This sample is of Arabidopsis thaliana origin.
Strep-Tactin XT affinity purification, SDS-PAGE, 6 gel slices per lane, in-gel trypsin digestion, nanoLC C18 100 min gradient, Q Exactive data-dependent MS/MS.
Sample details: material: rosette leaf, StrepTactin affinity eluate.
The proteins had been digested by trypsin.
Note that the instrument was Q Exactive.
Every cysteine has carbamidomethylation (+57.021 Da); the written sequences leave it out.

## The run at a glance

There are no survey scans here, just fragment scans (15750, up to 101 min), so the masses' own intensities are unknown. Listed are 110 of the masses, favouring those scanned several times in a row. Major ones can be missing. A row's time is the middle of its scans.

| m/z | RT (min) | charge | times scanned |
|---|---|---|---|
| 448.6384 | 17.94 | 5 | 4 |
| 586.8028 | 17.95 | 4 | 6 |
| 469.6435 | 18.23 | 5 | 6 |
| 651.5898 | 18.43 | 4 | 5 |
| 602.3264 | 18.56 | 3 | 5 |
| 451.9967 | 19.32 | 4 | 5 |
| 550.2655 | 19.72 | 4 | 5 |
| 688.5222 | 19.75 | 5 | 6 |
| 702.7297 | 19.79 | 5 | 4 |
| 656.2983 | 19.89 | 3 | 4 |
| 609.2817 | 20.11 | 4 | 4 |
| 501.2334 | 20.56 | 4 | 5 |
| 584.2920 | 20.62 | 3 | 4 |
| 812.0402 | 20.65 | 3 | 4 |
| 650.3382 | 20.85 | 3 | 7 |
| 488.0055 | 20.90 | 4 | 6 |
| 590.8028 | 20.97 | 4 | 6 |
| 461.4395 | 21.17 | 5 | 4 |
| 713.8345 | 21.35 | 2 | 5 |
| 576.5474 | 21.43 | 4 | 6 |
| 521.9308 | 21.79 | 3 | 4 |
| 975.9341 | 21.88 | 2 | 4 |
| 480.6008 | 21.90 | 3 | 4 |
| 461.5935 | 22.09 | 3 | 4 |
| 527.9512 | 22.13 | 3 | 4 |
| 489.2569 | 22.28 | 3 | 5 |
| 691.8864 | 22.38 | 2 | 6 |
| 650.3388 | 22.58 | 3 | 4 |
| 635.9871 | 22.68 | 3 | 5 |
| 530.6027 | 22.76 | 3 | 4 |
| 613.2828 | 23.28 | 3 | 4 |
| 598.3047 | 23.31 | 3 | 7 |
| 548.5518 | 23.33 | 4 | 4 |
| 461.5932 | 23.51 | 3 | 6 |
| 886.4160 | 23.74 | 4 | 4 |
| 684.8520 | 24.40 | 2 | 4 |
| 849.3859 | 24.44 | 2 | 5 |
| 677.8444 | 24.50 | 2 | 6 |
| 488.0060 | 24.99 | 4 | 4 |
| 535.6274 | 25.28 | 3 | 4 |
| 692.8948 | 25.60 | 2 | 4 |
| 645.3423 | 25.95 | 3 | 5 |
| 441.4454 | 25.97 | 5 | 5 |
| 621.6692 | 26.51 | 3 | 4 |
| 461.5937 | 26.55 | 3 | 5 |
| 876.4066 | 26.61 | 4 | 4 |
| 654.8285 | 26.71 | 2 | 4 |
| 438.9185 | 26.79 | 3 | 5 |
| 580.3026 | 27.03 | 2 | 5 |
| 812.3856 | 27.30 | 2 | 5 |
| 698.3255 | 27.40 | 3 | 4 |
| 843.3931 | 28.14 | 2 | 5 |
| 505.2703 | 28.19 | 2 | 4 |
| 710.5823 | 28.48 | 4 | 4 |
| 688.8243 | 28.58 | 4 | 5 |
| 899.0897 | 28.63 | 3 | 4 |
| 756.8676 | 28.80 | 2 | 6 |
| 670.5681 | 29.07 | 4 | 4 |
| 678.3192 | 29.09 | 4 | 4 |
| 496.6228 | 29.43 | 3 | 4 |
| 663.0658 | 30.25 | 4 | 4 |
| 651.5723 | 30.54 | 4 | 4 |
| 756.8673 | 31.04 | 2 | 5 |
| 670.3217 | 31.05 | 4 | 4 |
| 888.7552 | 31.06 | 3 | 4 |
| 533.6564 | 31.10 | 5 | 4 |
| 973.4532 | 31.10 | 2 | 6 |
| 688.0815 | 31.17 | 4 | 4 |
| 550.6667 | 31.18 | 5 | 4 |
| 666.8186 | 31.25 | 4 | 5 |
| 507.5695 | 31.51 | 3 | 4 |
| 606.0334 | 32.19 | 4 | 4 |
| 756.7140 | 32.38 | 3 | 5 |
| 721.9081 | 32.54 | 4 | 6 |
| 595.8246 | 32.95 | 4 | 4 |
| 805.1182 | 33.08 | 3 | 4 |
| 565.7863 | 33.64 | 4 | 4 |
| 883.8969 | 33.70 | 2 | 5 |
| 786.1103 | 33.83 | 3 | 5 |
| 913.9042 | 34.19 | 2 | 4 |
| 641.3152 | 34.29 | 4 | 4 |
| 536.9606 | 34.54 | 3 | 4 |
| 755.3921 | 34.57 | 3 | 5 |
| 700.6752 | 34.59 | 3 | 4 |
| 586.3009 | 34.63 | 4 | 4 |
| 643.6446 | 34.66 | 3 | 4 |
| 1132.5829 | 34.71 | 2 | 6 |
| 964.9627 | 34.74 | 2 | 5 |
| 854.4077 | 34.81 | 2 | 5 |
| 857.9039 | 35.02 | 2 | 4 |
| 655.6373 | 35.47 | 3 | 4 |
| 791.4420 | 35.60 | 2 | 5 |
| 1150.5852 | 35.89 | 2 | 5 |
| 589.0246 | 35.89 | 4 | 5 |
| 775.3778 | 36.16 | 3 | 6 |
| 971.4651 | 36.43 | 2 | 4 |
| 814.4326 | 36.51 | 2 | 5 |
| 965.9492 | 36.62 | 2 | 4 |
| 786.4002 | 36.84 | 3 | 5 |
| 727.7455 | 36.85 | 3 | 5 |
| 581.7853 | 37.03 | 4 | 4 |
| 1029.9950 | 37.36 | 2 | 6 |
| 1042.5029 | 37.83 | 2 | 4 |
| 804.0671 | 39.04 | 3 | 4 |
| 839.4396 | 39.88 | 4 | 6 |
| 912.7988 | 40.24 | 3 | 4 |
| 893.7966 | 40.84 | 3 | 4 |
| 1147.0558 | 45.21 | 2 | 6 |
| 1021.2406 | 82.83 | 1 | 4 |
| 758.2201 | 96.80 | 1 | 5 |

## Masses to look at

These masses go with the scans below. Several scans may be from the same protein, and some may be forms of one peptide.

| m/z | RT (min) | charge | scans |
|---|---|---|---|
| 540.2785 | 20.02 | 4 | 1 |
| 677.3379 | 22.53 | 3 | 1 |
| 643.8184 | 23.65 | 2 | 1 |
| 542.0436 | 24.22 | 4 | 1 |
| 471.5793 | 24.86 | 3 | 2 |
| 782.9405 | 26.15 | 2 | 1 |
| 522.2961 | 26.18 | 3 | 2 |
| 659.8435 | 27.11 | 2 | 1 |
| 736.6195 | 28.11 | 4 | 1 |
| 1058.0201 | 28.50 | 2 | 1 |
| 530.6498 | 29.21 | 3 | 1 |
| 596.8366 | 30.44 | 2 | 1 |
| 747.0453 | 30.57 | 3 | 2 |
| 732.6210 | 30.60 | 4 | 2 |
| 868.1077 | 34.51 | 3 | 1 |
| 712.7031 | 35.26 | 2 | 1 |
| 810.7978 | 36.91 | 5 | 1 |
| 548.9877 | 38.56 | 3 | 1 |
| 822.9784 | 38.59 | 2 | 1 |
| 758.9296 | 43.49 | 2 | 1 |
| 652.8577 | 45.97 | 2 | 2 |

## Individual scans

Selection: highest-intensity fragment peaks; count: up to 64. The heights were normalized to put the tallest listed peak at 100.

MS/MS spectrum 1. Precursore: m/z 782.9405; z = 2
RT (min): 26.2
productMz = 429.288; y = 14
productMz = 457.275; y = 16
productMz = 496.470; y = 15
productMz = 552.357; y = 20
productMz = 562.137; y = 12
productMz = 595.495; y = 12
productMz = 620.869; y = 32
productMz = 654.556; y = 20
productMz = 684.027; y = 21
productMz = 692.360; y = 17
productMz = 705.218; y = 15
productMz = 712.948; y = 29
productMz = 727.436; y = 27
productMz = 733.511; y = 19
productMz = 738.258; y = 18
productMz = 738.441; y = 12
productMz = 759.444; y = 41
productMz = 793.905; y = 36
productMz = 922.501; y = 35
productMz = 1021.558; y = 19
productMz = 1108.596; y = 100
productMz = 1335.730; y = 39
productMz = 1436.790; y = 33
Peaks accounted for: 759.444 is y7, 922.501 is y8 +Y, 1021.558 is y9 +V, 1108.596 is y10 +S, 1335.730 is y13 +GGI, 1436.790 is y14 +T, 457.275 is b5
Assignment: KTGGISVYPLTSSVR
How sure: 0.90
Not ruled out: none
From: Presequence protease 1, chloroplastic/mitochondrial (PREP1, Q9LJL3)

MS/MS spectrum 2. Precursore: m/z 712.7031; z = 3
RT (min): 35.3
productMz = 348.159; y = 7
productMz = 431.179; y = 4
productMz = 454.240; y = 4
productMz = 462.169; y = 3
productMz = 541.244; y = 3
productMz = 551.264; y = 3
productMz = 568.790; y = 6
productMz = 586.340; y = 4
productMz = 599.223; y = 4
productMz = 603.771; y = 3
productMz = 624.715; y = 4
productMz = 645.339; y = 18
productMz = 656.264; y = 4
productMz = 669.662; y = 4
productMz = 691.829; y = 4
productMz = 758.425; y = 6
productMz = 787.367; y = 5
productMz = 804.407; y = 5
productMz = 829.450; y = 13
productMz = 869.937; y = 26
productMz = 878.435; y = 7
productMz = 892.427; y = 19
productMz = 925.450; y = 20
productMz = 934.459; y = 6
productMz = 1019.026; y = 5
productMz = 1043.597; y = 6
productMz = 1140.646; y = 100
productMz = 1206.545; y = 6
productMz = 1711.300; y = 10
Peaks accounted for: 645.339 is y5, 758.425 is y6 +I, 829.450 is y7 +A, 1043.597 is y9 +TL, 1140.646 is y10 +P, 804.407 is y14^2, 869.937 is y15^2 +M, 1019.026 is y18^2 +AVQ, 925.450 is y16-NH3^2, 462.169 is internal MNDT
Assignment: VAVQMNDTHPTLAIPELMR
How sure: 0.90
Not ruled out: none
From: Alpha-glucan phosphorylase 2, cytosolic (PHS2, Q9SD76)

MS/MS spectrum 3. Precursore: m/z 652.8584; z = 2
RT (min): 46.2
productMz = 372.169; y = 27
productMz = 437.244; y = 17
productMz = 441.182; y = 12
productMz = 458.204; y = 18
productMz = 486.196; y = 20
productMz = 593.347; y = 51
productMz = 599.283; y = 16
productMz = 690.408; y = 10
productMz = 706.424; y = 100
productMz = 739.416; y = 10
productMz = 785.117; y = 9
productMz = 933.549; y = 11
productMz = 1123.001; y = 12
Peaks accounted for: 437.244 is y3 +VYR, 593.347 is y5 +GV, 706.424 is y6 +L, 933.549 is y8 +NI, 486.196 is b4, 599.283 is b5 +I, 458.204 is a4
Assignment: [-17.0265]-QLM[+15.9949]NILGVVYR
How sure: 0.99
Not ruled out: none
From: Alpha-glucan phosphorylase 2, cytosolic (PHS2, Q9SD76)

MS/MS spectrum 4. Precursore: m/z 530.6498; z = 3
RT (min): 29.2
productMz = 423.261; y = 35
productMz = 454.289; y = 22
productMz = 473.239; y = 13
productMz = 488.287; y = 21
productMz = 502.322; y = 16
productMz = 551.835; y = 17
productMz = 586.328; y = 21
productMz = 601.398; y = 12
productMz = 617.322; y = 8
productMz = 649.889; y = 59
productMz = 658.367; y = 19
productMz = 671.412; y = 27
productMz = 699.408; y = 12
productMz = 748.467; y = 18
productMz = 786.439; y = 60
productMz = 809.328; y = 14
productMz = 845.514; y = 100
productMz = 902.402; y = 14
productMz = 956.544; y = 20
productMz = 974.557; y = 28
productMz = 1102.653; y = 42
Peaks accounted for: 502.322 is y4, 601.398 is y5 +V, 748.467 is y6 +F, 845.514 is y7 +P, 423.261 is y7^2, 974.557 is y8 +E, 1102.653 is y9 +K, 551.835 is y9^2, 649.889 is y11^2 +PV, 488.287 is b4, 956.544 is y8-H2O, 473.239 is internal EPFV, 586.328 is internal PFVEL, 699.408 is internal PFVELL
Assignment: KYPVKEPFVELLK
How sure: 0.99
Not ruled out: none
From: Presequence protease 1, chloroplastic/mitochondrial (PREP1, Q9LJL3)

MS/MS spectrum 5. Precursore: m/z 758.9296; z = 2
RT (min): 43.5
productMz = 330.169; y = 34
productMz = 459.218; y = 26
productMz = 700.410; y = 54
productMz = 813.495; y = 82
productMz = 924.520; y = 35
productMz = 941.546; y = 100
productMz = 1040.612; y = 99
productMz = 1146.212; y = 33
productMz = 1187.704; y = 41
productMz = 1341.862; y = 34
Peaks accounted for: 700.410 is y6, 813.495 is y7 +L, 941.546 is y8 +Q, 1040.612 is y9 +V, 1187.704 is y10 +F, 330.169 is b3 +DLT, 924.520 is y8-NH3, 459.218 is b4-H2O
Assignment: DLTFVQLNQLIGR
How sure: 0.90
Not ruled out: none
From: Presequence protease 1, chloroplastic/mitochondrial (PREP1, Q9LJL3) (or a close relative)

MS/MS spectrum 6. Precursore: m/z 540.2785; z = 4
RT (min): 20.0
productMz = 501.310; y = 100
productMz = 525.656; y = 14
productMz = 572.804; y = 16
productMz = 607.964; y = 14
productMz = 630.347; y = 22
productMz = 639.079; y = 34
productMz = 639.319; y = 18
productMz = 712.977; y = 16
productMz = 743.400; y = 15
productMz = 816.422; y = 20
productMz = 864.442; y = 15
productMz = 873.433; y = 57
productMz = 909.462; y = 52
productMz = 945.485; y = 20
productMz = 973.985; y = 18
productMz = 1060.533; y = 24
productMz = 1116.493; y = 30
Peaks accounted for: 501.310 is y4, 630.347 is y5 +E, 945.485 is y8 +DSL, 873.433 is y15^2, 864.442 is y15-H2O^2
Assignment: VIEADSNIEKNDSLEPEKK
How sure: 0.60
Not ruled out: none
From: Uncharacterized protein At2g22400 (At2g22400, Q9SJZ4), if the peptide is right

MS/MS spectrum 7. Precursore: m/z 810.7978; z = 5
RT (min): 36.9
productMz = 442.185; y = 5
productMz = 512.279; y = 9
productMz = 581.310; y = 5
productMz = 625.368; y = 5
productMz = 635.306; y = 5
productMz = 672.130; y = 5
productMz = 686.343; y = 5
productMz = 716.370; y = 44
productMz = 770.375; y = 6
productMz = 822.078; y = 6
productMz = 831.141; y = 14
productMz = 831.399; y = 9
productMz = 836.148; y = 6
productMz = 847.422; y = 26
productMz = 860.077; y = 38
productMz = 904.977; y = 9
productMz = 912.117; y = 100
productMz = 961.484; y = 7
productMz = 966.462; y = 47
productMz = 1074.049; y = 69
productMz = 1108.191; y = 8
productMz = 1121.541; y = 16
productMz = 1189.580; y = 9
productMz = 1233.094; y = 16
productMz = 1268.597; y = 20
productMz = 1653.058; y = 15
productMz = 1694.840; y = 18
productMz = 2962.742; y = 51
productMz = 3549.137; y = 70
Peaks accounted for: 716.370 is y5, 1121.541 is y8 +EEF, 1268.597 is y9 +F, 847.422 is y13^2, 961.484 is y15^2 +DI, 1074.049 is y17^2 +PK, 860.077 is y22^3, 912.117 is y24^3 +GV, 966.462 is y25^3 +Y, 512.279 is b5, 625.368 is b6 +L
Assignment: IAQQALSPENTYGVDSGGDPKDIPNLTFEEFKEFHR
How sure: 0.90
Not ruled out: none
From: Presequence protease 1, chloroplastic/mitochondrial (PREP1, Q9LJL3)

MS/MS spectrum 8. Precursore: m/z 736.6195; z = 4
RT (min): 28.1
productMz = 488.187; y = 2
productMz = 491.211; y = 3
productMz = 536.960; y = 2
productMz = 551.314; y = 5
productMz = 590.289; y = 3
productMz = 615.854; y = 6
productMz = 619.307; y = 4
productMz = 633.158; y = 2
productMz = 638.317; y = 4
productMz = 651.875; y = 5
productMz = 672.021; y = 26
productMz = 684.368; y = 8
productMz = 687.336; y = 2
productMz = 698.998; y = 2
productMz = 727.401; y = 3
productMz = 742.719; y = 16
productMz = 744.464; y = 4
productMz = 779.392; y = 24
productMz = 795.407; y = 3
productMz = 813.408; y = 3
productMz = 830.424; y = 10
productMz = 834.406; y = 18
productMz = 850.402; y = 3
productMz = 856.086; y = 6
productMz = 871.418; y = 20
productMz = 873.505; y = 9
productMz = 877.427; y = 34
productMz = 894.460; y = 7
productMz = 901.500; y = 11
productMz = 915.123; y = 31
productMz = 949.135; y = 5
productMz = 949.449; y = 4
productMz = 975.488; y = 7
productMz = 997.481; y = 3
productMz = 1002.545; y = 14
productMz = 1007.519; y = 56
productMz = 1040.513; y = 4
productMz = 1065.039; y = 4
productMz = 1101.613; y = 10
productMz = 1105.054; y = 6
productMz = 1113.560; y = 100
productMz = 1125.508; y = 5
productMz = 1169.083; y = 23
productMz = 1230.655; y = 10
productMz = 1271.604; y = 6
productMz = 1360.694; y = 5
Peaks accounted for: 744.464 is y6, 873.505 is y7 +E, 1002.545 is y8 +E, 1101.613 is y9 +V, 551.314 is y9^2, 1230.655 is y10 +E, 830.424 is y14^2, 894.460 is y15^2 +K, 1007.519 is y17^2 +PE, 672.021 is y17^3, 1065.039 is y18^2 +D, 1113.560 is y19^2 +P, 742.719 is y19^3, 834.406 is y21^3 +M[+15.9949]Q, 877.427 is y22^3 +E, 915.123 is y23^3 +I, 590.289 is b5, 1105.054 is y19-NH3^2, 1169.083 is y20-NH3^2, 638.317 is internal PDPEKA
Assignment: VTIEM[+15.9949]QPDPEKATQEEVEEKNILEK
How sure: 0.99
Not ruled out: none
From: Presequence protease 1, chloroplastic/mitochondrial (PREP1, Q9LJL3)

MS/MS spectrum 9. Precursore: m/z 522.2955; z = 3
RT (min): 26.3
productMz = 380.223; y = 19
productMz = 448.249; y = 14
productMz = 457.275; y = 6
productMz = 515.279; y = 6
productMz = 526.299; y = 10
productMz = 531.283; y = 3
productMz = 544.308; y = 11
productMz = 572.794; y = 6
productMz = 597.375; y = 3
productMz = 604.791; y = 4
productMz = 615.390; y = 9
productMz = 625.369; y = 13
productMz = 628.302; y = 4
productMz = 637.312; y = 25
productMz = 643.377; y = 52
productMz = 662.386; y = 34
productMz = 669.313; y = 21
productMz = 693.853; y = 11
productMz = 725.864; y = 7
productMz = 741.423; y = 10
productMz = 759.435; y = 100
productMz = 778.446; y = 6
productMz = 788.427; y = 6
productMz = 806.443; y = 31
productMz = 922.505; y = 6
The same neutral mass as scan 1, at another charge and at about the same time. The peaks in common include scan 1's b5, y7 and y8.
Peaks accounted for: 448.249 is y4, 662.386 is y6 +LT, 759.435 is y7 +P, 380.223 is y7^2, 922.505 is y8 +Y, 457.275 is b5, 544.308 is b6 +S, 643.377 is b7 +V, 806.443 is b8 +Y, 531.283 is y5-H2O, 741.423 is y7-H2O, 526.299 is b6-H2O, 625.369 is b7-H2O, 788.427 is b8-H2O, 778.446 is a8
Assignment: KTGGISVYPLTSSVR
How sure: 0.90
Not ruled out: none
From: Presequence protease 1, chloroplastic/mitochondrial (PREP1, Q9LJL3)

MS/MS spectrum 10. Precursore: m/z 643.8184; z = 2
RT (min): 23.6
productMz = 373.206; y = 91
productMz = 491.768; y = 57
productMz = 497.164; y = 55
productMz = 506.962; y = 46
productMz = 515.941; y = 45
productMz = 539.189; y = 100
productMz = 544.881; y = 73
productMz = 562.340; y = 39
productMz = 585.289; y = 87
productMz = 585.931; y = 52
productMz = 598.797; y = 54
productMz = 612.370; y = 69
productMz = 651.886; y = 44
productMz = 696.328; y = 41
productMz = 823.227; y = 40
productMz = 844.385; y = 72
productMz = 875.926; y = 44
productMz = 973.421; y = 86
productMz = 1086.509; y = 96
Peaks accounted for: 373.206 is y3 +PEK, 585.289 is y5 +PD, 844.385 is y7 +MQ, 973.421 is y8 +E, 1086.509 is y9 +I, 696.328 is y6-NH3
Assignment: VTIEMQPDPEK
How sure: 0.99
Not ruled out: none
From: Presequence protease 1, chloroplastic/mitochondrial (PREP1, Q9LJL3) (or a close relative)

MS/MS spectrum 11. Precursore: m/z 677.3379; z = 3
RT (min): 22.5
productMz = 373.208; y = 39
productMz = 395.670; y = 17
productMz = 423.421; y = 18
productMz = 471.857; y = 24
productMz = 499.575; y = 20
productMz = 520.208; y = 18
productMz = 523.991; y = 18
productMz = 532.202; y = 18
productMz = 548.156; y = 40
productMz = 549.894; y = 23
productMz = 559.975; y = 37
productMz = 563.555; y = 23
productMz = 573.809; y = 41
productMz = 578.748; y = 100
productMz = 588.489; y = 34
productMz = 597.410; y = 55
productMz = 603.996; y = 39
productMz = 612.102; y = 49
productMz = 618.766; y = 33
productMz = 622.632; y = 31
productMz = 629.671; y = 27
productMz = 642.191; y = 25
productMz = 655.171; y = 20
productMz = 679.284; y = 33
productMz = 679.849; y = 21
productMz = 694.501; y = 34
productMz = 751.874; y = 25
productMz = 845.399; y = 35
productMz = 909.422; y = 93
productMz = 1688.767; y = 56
Peaks accounted for: 373.208 is y3 +PEK, 751.874 is y13^2, 1688.767 is y15 +AD, 909.422 is y16^2 +E
Assignment: VIEADSNIEKNDSLEPEK
How sure: 0.60
Not ruled out: none
From: Uncharacterized protein At2g22400 (At2g22400, Q9SJZ4), if the peptide is right

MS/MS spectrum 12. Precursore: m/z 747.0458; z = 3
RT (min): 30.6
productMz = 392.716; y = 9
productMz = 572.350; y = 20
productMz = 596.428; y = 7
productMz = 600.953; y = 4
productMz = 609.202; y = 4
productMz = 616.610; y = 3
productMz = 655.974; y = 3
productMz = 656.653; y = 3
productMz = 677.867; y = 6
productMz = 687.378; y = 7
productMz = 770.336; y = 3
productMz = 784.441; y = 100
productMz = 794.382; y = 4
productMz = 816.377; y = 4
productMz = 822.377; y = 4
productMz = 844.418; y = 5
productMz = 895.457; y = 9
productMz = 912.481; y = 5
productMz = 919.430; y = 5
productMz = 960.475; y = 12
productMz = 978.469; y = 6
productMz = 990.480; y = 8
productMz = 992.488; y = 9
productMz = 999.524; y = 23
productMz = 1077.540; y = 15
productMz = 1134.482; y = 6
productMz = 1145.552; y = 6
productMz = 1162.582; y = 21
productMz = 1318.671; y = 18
Peaks accounted for: 572.350 is y5, 687.378 is y6 +D, 392.716 is y7^2 +P, 912.481 is y8 +Q, 999.524 is y9 +S, 1162.582 is y10 +Y, 1318.671 is y12 +GV, 992.488 is y17^2, 978.469 is b9, 1077.540 is b10 +V, 895.457 is y8-NH3, 1145.552 is y10-NH3
Assignment: GVVFNEM[+15.9949]KGVYSQPDNILGR
How sure: 0.90
Not ruled out: none
From: Presequence protease 1, chloroplastic/mitochondrial (PREP1, Q9LJL3) (or a close relative)

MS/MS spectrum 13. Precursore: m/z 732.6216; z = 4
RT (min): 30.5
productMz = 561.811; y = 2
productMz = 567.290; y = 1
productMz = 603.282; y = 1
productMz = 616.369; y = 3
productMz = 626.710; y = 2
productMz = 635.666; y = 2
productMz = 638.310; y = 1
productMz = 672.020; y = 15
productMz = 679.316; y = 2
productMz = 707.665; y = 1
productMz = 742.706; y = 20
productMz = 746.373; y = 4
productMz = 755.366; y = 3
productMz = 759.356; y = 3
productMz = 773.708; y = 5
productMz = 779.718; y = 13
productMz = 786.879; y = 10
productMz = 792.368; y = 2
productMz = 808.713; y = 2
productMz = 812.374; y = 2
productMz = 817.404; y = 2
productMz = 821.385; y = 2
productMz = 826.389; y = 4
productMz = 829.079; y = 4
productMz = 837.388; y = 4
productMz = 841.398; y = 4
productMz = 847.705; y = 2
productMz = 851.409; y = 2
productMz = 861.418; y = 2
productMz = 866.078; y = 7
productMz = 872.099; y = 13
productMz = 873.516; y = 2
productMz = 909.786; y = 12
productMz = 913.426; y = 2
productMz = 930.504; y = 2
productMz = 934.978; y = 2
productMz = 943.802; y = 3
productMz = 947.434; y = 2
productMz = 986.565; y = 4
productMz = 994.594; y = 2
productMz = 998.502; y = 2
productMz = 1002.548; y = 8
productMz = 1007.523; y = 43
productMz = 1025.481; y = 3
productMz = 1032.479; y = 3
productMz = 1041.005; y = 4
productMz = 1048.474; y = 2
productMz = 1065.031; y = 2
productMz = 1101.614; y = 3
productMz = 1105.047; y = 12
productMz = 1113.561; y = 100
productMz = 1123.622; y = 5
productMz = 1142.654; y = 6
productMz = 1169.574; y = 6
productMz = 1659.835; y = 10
Compared with scan 8, this peptide measures about 15.99 Da lighter. Shared peaks include that scan's y7, y8, y9, y17^2, y17^3, y18^2, y19^2 and y19^3. Moved by the same mass, divided by the ion's charge: that scan's y21^3 to 829.079, y22^3 to 872.099, y23^3 to 909.786.
Peaks accounted for: 616.369 is y5, 873.516 is y7 +EK, 1002.548 is y8 +E, 1101.614 is y9 +V, 1659.835 is y14, 1007.523 is y17^2 +PEK, 672.020 is y17^3, 1065.031 is y18^2 +D, 1113.561 is y19^2 +P, 742.706 is y19^3, 829.079 is y21^3 +MQ, 872.099 is y22^3 +E, 909.786 is y23^3 +I, 998.502 is y17-H2O^2, 1105.047 is y19-NH3^2
Assignment: VTIEMQPDPEKATQEEVEEKNILEK
How sure: 0.90
Not ruled out: none
From: Presequence protease 1, chloroplastic/mitochondrial (PREP1, Q9LJL3)

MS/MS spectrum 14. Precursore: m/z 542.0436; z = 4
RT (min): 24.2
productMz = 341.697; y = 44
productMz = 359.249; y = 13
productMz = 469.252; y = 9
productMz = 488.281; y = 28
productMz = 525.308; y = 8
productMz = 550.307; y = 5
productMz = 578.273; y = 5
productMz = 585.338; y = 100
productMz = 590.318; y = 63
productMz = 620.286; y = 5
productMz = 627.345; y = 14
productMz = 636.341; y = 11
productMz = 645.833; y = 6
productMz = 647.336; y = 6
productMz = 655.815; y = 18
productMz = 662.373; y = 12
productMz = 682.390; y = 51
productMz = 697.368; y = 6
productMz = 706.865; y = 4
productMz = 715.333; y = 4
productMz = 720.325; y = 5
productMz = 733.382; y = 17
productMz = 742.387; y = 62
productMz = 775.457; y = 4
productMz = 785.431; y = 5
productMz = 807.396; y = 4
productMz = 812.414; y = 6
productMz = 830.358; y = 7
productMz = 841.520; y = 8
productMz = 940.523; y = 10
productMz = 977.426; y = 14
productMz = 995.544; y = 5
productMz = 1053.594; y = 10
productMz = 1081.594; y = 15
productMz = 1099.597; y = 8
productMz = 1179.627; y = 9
Peaks accounted for: 488.281 is y4, 585.338 is y5 +P, 682.390 is y6 +P, 341.697 is y6^2, 785.431 is b7, 636.341 is b11^2, 742.387 is b13^2 +PD, 627.345 is b11-H2O^2, 733.382 is b13-H2O^2
Assignment: ATEELKLKQETPDPPEALR
How sure: 0.90
Not ruled out: none
From: Presequence protease 1, chloroplastic/mitochondrial (PREP1, Q9LJL3)

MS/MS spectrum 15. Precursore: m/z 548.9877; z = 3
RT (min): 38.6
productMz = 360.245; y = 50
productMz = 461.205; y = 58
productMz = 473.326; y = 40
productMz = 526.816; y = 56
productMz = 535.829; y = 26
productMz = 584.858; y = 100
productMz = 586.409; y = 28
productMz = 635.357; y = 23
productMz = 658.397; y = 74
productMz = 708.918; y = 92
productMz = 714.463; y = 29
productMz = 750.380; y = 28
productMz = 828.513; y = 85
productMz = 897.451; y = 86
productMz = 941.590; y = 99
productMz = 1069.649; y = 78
Compared with scan 5, the neutral mass is about 128.10 Da heavier. Moved by the same mass: that scan's y6 to 828.513 (y7 here), y7 to 941.590 (y8 here), y8 to 1069.649 (y9 here).
Peaks accounted for: 473.326 is y4, 586.409 is y5 +L, 714.463 is y6 +Q, 828.513 is y7 +N, 941.590 is y8 +L, 1069.649 is y9 +Q, 584.858 is y10^2 +V, 658.397 is y11^2 +F, 708.918 is y12^2 +T, 526.816 is y9-NH3^2
Assignment: DLTFVQLNQLIGRK
How sure: 0.99
Not ruled out: none
From: Presequence protease 1, chloroplastic/mitochondrial (PREP1, Q9LJL3) (or a close relative)

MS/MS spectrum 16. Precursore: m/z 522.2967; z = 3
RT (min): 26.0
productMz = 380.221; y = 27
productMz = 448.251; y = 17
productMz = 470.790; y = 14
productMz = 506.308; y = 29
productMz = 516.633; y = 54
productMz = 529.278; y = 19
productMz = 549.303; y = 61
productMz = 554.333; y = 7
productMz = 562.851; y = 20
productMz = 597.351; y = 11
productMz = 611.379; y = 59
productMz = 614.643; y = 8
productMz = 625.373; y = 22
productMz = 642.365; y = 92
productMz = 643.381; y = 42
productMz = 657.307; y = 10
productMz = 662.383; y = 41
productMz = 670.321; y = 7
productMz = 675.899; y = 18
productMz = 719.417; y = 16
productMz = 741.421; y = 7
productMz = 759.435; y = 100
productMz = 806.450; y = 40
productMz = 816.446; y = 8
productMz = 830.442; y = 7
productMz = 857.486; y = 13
The same precursor as scan 9 and at about the same time. The peaks in common include scan 9's b7, b8, y4, y6, y7 and y7^2.
Peaks accounted for: 448.251 is y4, 549.303 is y5 +T, 662.383 is y6 +L, 759.435 is y7 +P, 380.221 is y7^2, 643.381 is b7, 806.450 is b8 +Y, 741.421 is y7-H2O, 625.373 is b7-H2O
Assignment: KTGGISVYPLTSSVR
How sure: 0.90
Not ruled out: none
From: Presequence protease 1, chloroplastic/mitochondrial (PREP1, Q9LJL3)

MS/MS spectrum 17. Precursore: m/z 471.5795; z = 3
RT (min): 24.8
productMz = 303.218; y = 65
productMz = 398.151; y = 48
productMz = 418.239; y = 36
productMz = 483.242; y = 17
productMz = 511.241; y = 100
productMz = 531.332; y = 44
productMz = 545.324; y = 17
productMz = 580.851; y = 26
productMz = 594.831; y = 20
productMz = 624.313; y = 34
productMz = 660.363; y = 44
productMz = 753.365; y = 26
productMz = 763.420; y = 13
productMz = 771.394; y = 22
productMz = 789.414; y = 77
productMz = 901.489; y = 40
Peaks accounted for: 303.218 is y2 +KR, 418.239 is y3 +D, 531.332 is y4 +I, 660.363 is y5 +E, 789.414 is y6 +E, 398.151 is b3 +HME, 511.241 is b4 +I, 624.313 is b5 +I, 753.365 is b6 +E, 771.394 is y6-H2O, 483.242 is a4
Assignment: HMEIIEEIDKR
How sure: 0.99
Not ruled out: none
From: Alpha-glucan phosphorylase 2, cytosolic (PHS2, Q9SD76)

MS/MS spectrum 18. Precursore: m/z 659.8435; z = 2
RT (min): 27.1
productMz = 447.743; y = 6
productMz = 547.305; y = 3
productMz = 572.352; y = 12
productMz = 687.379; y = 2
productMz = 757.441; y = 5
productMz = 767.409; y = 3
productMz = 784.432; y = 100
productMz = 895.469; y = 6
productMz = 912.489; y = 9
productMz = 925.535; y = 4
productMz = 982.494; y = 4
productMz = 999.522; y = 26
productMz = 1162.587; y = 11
Compared with scan 12, the neutral mass is about 920.44 Da lighter. Shared peaks include scan 12's y5, y6, y8, y9 and y10.
Peaks accounted for: 572.352 is y5, 687.379 is y6 +D, 784.432 is y7 +P, 912.489 is y8 +Q, 999.522 is y9 +S, 1162.587 is y10 +Y, 767.409 is y7-NH3, 895.469 is y8-NH3, 447.743 is y8-H2O^2, 982.494 is y9-NH3
Assignment: GVYSQPDNILGR
How sure: 0.99
Not ruled out: none
From: Presequence protease 1, chloroplastic/mitochondrial (PREP1, Q9LJL3) (or a close relative)

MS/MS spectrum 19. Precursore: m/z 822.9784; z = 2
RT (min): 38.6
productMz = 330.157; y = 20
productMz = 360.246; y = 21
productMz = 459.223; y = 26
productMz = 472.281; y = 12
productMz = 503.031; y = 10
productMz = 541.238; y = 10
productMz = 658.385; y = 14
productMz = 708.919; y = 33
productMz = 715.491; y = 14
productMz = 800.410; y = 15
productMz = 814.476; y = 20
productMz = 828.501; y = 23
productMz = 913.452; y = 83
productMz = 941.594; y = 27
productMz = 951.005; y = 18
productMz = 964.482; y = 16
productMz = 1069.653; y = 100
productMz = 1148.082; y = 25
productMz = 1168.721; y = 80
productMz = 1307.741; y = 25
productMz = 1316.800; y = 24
The same neutral mass as scan 15, at another charge and at about the same time. Recurring here: scan 15's y7, y8, y9, y11^2 and y12^2.
Peaks accounted for: 828.501 is y7, 941.594 is y8 +L, 1069.653 is y9 +Q, 1168.721 is y10 +V, 658.385 is y11^2 +F, 708.919 is y12^2 +T, 459.223 is b4-H2O, 800.410 is b7-NH3, 814.476 is precursor-NH3^2
Assignment: DLTFVQLNQLIGRK
How sure: 0.90
Not ruled out: none
From: Presequence protease 1, chloroplastic/mitochondrial (PREP1, Q9LJL3) (or a close relative)

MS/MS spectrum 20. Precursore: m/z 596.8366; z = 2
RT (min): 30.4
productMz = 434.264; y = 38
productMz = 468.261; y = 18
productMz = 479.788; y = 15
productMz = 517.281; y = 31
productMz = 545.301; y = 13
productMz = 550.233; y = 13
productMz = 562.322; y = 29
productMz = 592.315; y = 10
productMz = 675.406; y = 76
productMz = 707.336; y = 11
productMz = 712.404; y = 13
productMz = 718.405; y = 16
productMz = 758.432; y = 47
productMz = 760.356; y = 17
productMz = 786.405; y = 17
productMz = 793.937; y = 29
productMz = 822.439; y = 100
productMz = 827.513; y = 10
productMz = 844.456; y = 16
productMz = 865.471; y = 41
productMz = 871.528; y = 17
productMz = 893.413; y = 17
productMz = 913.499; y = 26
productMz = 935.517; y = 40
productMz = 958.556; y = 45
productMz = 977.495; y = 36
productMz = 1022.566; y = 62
Peaks accounted for: 434.264 is y4, 562.322 is y5 +Q, 675.406 is y6 +L, 822.439 is y7 +M[+15.9949], 935.517 is y8 +L, 468.261 is y8^2, 1022.566 is y9 +S, 545.301 is y5-NH3, 871.528 is y8-CH4SO, 958.556 is y9-CH4SO
Assignment: GLSLM[+15.9949]LQSISK
How sure: 0.99
Not ruled out: none
From: Presequence protease 1, chloroplastic/mitochondrial (PREP1, Q9LJL3)

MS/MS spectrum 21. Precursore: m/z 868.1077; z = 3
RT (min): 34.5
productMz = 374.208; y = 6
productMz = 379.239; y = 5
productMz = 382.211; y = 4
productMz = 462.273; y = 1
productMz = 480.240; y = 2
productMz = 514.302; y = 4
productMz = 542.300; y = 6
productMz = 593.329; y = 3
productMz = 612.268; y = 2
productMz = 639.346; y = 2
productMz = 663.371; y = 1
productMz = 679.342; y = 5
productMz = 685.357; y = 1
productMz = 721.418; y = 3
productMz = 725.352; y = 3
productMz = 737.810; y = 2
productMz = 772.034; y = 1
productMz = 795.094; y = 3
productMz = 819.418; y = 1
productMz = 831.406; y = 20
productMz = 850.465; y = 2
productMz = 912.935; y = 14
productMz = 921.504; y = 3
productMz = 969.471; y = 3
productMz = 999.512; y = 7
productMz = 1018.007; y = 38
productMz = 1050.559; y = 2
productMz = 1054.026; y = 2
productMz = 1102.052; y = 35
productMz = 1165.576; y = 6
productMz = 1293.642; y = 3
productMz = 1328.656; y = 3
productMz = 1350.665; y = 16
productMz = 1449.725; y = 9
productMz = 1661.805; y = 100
Peaks accounted for: 480.240 is y4, 593.329 is y5 +L, 721.418 is y6 +K, 850.465 is y7 +E, 921.504 is y8 +A, 1050.559 is y9 +E, 1165.576 is y10 +D, 1293.642 is y11 +Q, 1350.665 is y12 +G, 1449.725 is y13 +V, 1661.805 is y15 +PD, 831.406 is y15^2, 912.935 is y16^2 +Y, 969.471 is y17^2 +L, 1018.007 is y18^2 +P, 1102.052 is y20^2 +PA, 382.211 is b4-H2O, 374.208 is internal PLY, 542.300 is internal PAPLY, 685.357 is internal PLYPDV
Assignment: VATQPAPLYPDVGQDEAEKLGFEK
How sure: 0.99
Not ruled out: none
From: Presequence protease 1, chloroplastic/mitochondrial (PREP1, Q9LJL3)

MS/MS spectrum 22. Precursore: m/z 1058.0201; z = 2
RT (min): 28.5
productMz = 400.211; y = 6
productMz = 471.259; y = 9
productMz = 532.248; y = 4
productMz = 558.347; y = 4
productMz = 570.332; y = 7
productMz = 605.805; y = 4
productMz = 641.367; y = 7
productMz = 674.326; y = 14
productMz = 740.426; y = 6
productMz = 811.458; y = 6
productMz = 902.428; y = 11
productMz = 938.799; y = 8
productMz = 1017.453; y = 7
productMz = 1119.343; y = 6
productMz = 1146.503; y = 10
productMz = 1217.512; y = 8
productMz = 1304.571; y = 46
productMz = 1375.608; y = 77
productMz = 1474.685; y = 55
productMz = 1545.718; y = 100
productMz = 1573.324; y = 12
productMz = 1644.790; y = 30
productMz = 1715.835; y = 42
Peaks accounted for: 532.248 is y4, 674.326 is y6 +AA, 902.428 is y8 +ID, 1017.453 is y9 +D, 1146.503 is y10 +E, 1304.571 is y12 +SA, 1375.608 is y13 +A, 1474.685 is y14 +V, 1545.718 is y15 +A, 1644.790 is y16 +V, 1715.835 is y17 +A, 471.259 is b5, 570.332 is b6 +V, 641.367 is b7 +A, 740.426 is b8 +V, 811.458 is b9 +A
Assignment: DKGVAVAVASAEDIDAANNER
How sure: 0.99
Not ruled out: none
From: Presequence protease 1, chloroplastic/mitochondrial (PREP1, Q9LJL3)

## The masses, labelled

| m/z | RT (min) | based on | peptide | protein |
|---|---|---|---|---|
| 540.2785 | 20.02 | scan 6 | VIEADSNIEKNDSLEPEKK (uncertain) | Uncharacterized protein At2g22400 (Q9SJZ4), if the peptide is right |
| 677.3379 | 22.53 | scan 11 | VIEADSNIEKNDSLEPEK (uncertain) | Uncharacterized protein At2g22400 (Q9SJZ4), if the peptide is right |
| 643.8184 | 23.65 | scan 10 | VTIEMQPDPEK | PREP1 (or a close relative) |
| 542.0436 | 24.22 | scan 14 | ATEELKLKQETPDPPEALR | PREP1 |
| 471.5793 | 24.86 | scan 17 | HMEIIEEIDKR | PHS2 |
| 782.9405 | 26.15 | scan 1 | KTGGISVYPLTSSVR | PREP1 |
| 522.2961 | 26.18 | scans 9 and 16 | KTGGISVYPLTSSVR | PREP1 |
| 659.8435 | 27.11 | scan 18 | GVYSQPDNILGR | PREP1 (or a close relative) |
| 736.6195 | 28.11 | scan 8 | VTIEM[+15.9949]QPDPEKATQEEVEEKNILEK | PREP1 |
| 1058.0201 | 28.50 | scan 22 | DKGVAVAVASAEDIDAANNER | PREP1 |
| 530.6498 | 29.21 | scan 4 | KYPVKEPFVELLK | PREP1 |
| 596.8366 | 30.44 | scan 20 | GLSLM[+15.9949]LQSISK | PREP1 |
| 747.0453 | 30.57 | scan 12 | GVVFNEM[+15.9949]KGVYSQPDNILGR | PREP1 (or a close relative) |
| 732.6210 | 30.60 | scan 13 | VTIEMQPDPEKATQEEVEEKNILEK | PREP1 |
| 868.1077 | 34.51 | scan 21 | VATQPAPLYPDVGQDEAEKLGFEK | PREP1 |
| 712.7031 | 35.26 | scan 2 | VAVQMNDTHPTLAIPELMR | PHS2 |
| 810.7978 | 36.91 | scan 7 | IAQQALSPENTYGVDSGGDPKDIPNLTFEEFKEFHR | PREP1 |
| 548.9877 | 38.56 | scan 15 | DLTFVQLNQLIGRK | PREP1 (or a close relative) |
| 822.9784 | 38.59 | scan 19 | DLTFVQLNQLIGRK | PREP1 (or a close relative) |
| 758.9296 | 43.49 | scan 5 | DLTFVQLNQLIGR | PREP1 (or a close relative) |
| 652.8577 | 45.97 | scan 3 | [-17.0265]-QLM[+15.9949]NILGVVYR | PHS2 |

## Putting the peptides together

- Scans 1, 4, 5, 7, 8, 9, 10, 12, 13, 14, 15, 16, 18, 19, 20, 21 and 22: 13 peptides of Presequence protease 1, chloroplastic/mitochondrial (PREP1, Q9LJL3). These scans cover residues 86-109, 174-186, 257-312, 504-514, 562-586, 602-620, 693-720 and 1050-1070 of its 1080 residues. 5 of the peptides could also come from a close relative.
- Scans 2, 3 and 17: 3 peptides of Alpha-glucan phosphorylase 2, cytosolic (PHS2, Q9SD76). These scans cover residues 335-353, 401-411 and 580-590 of its 841 residues.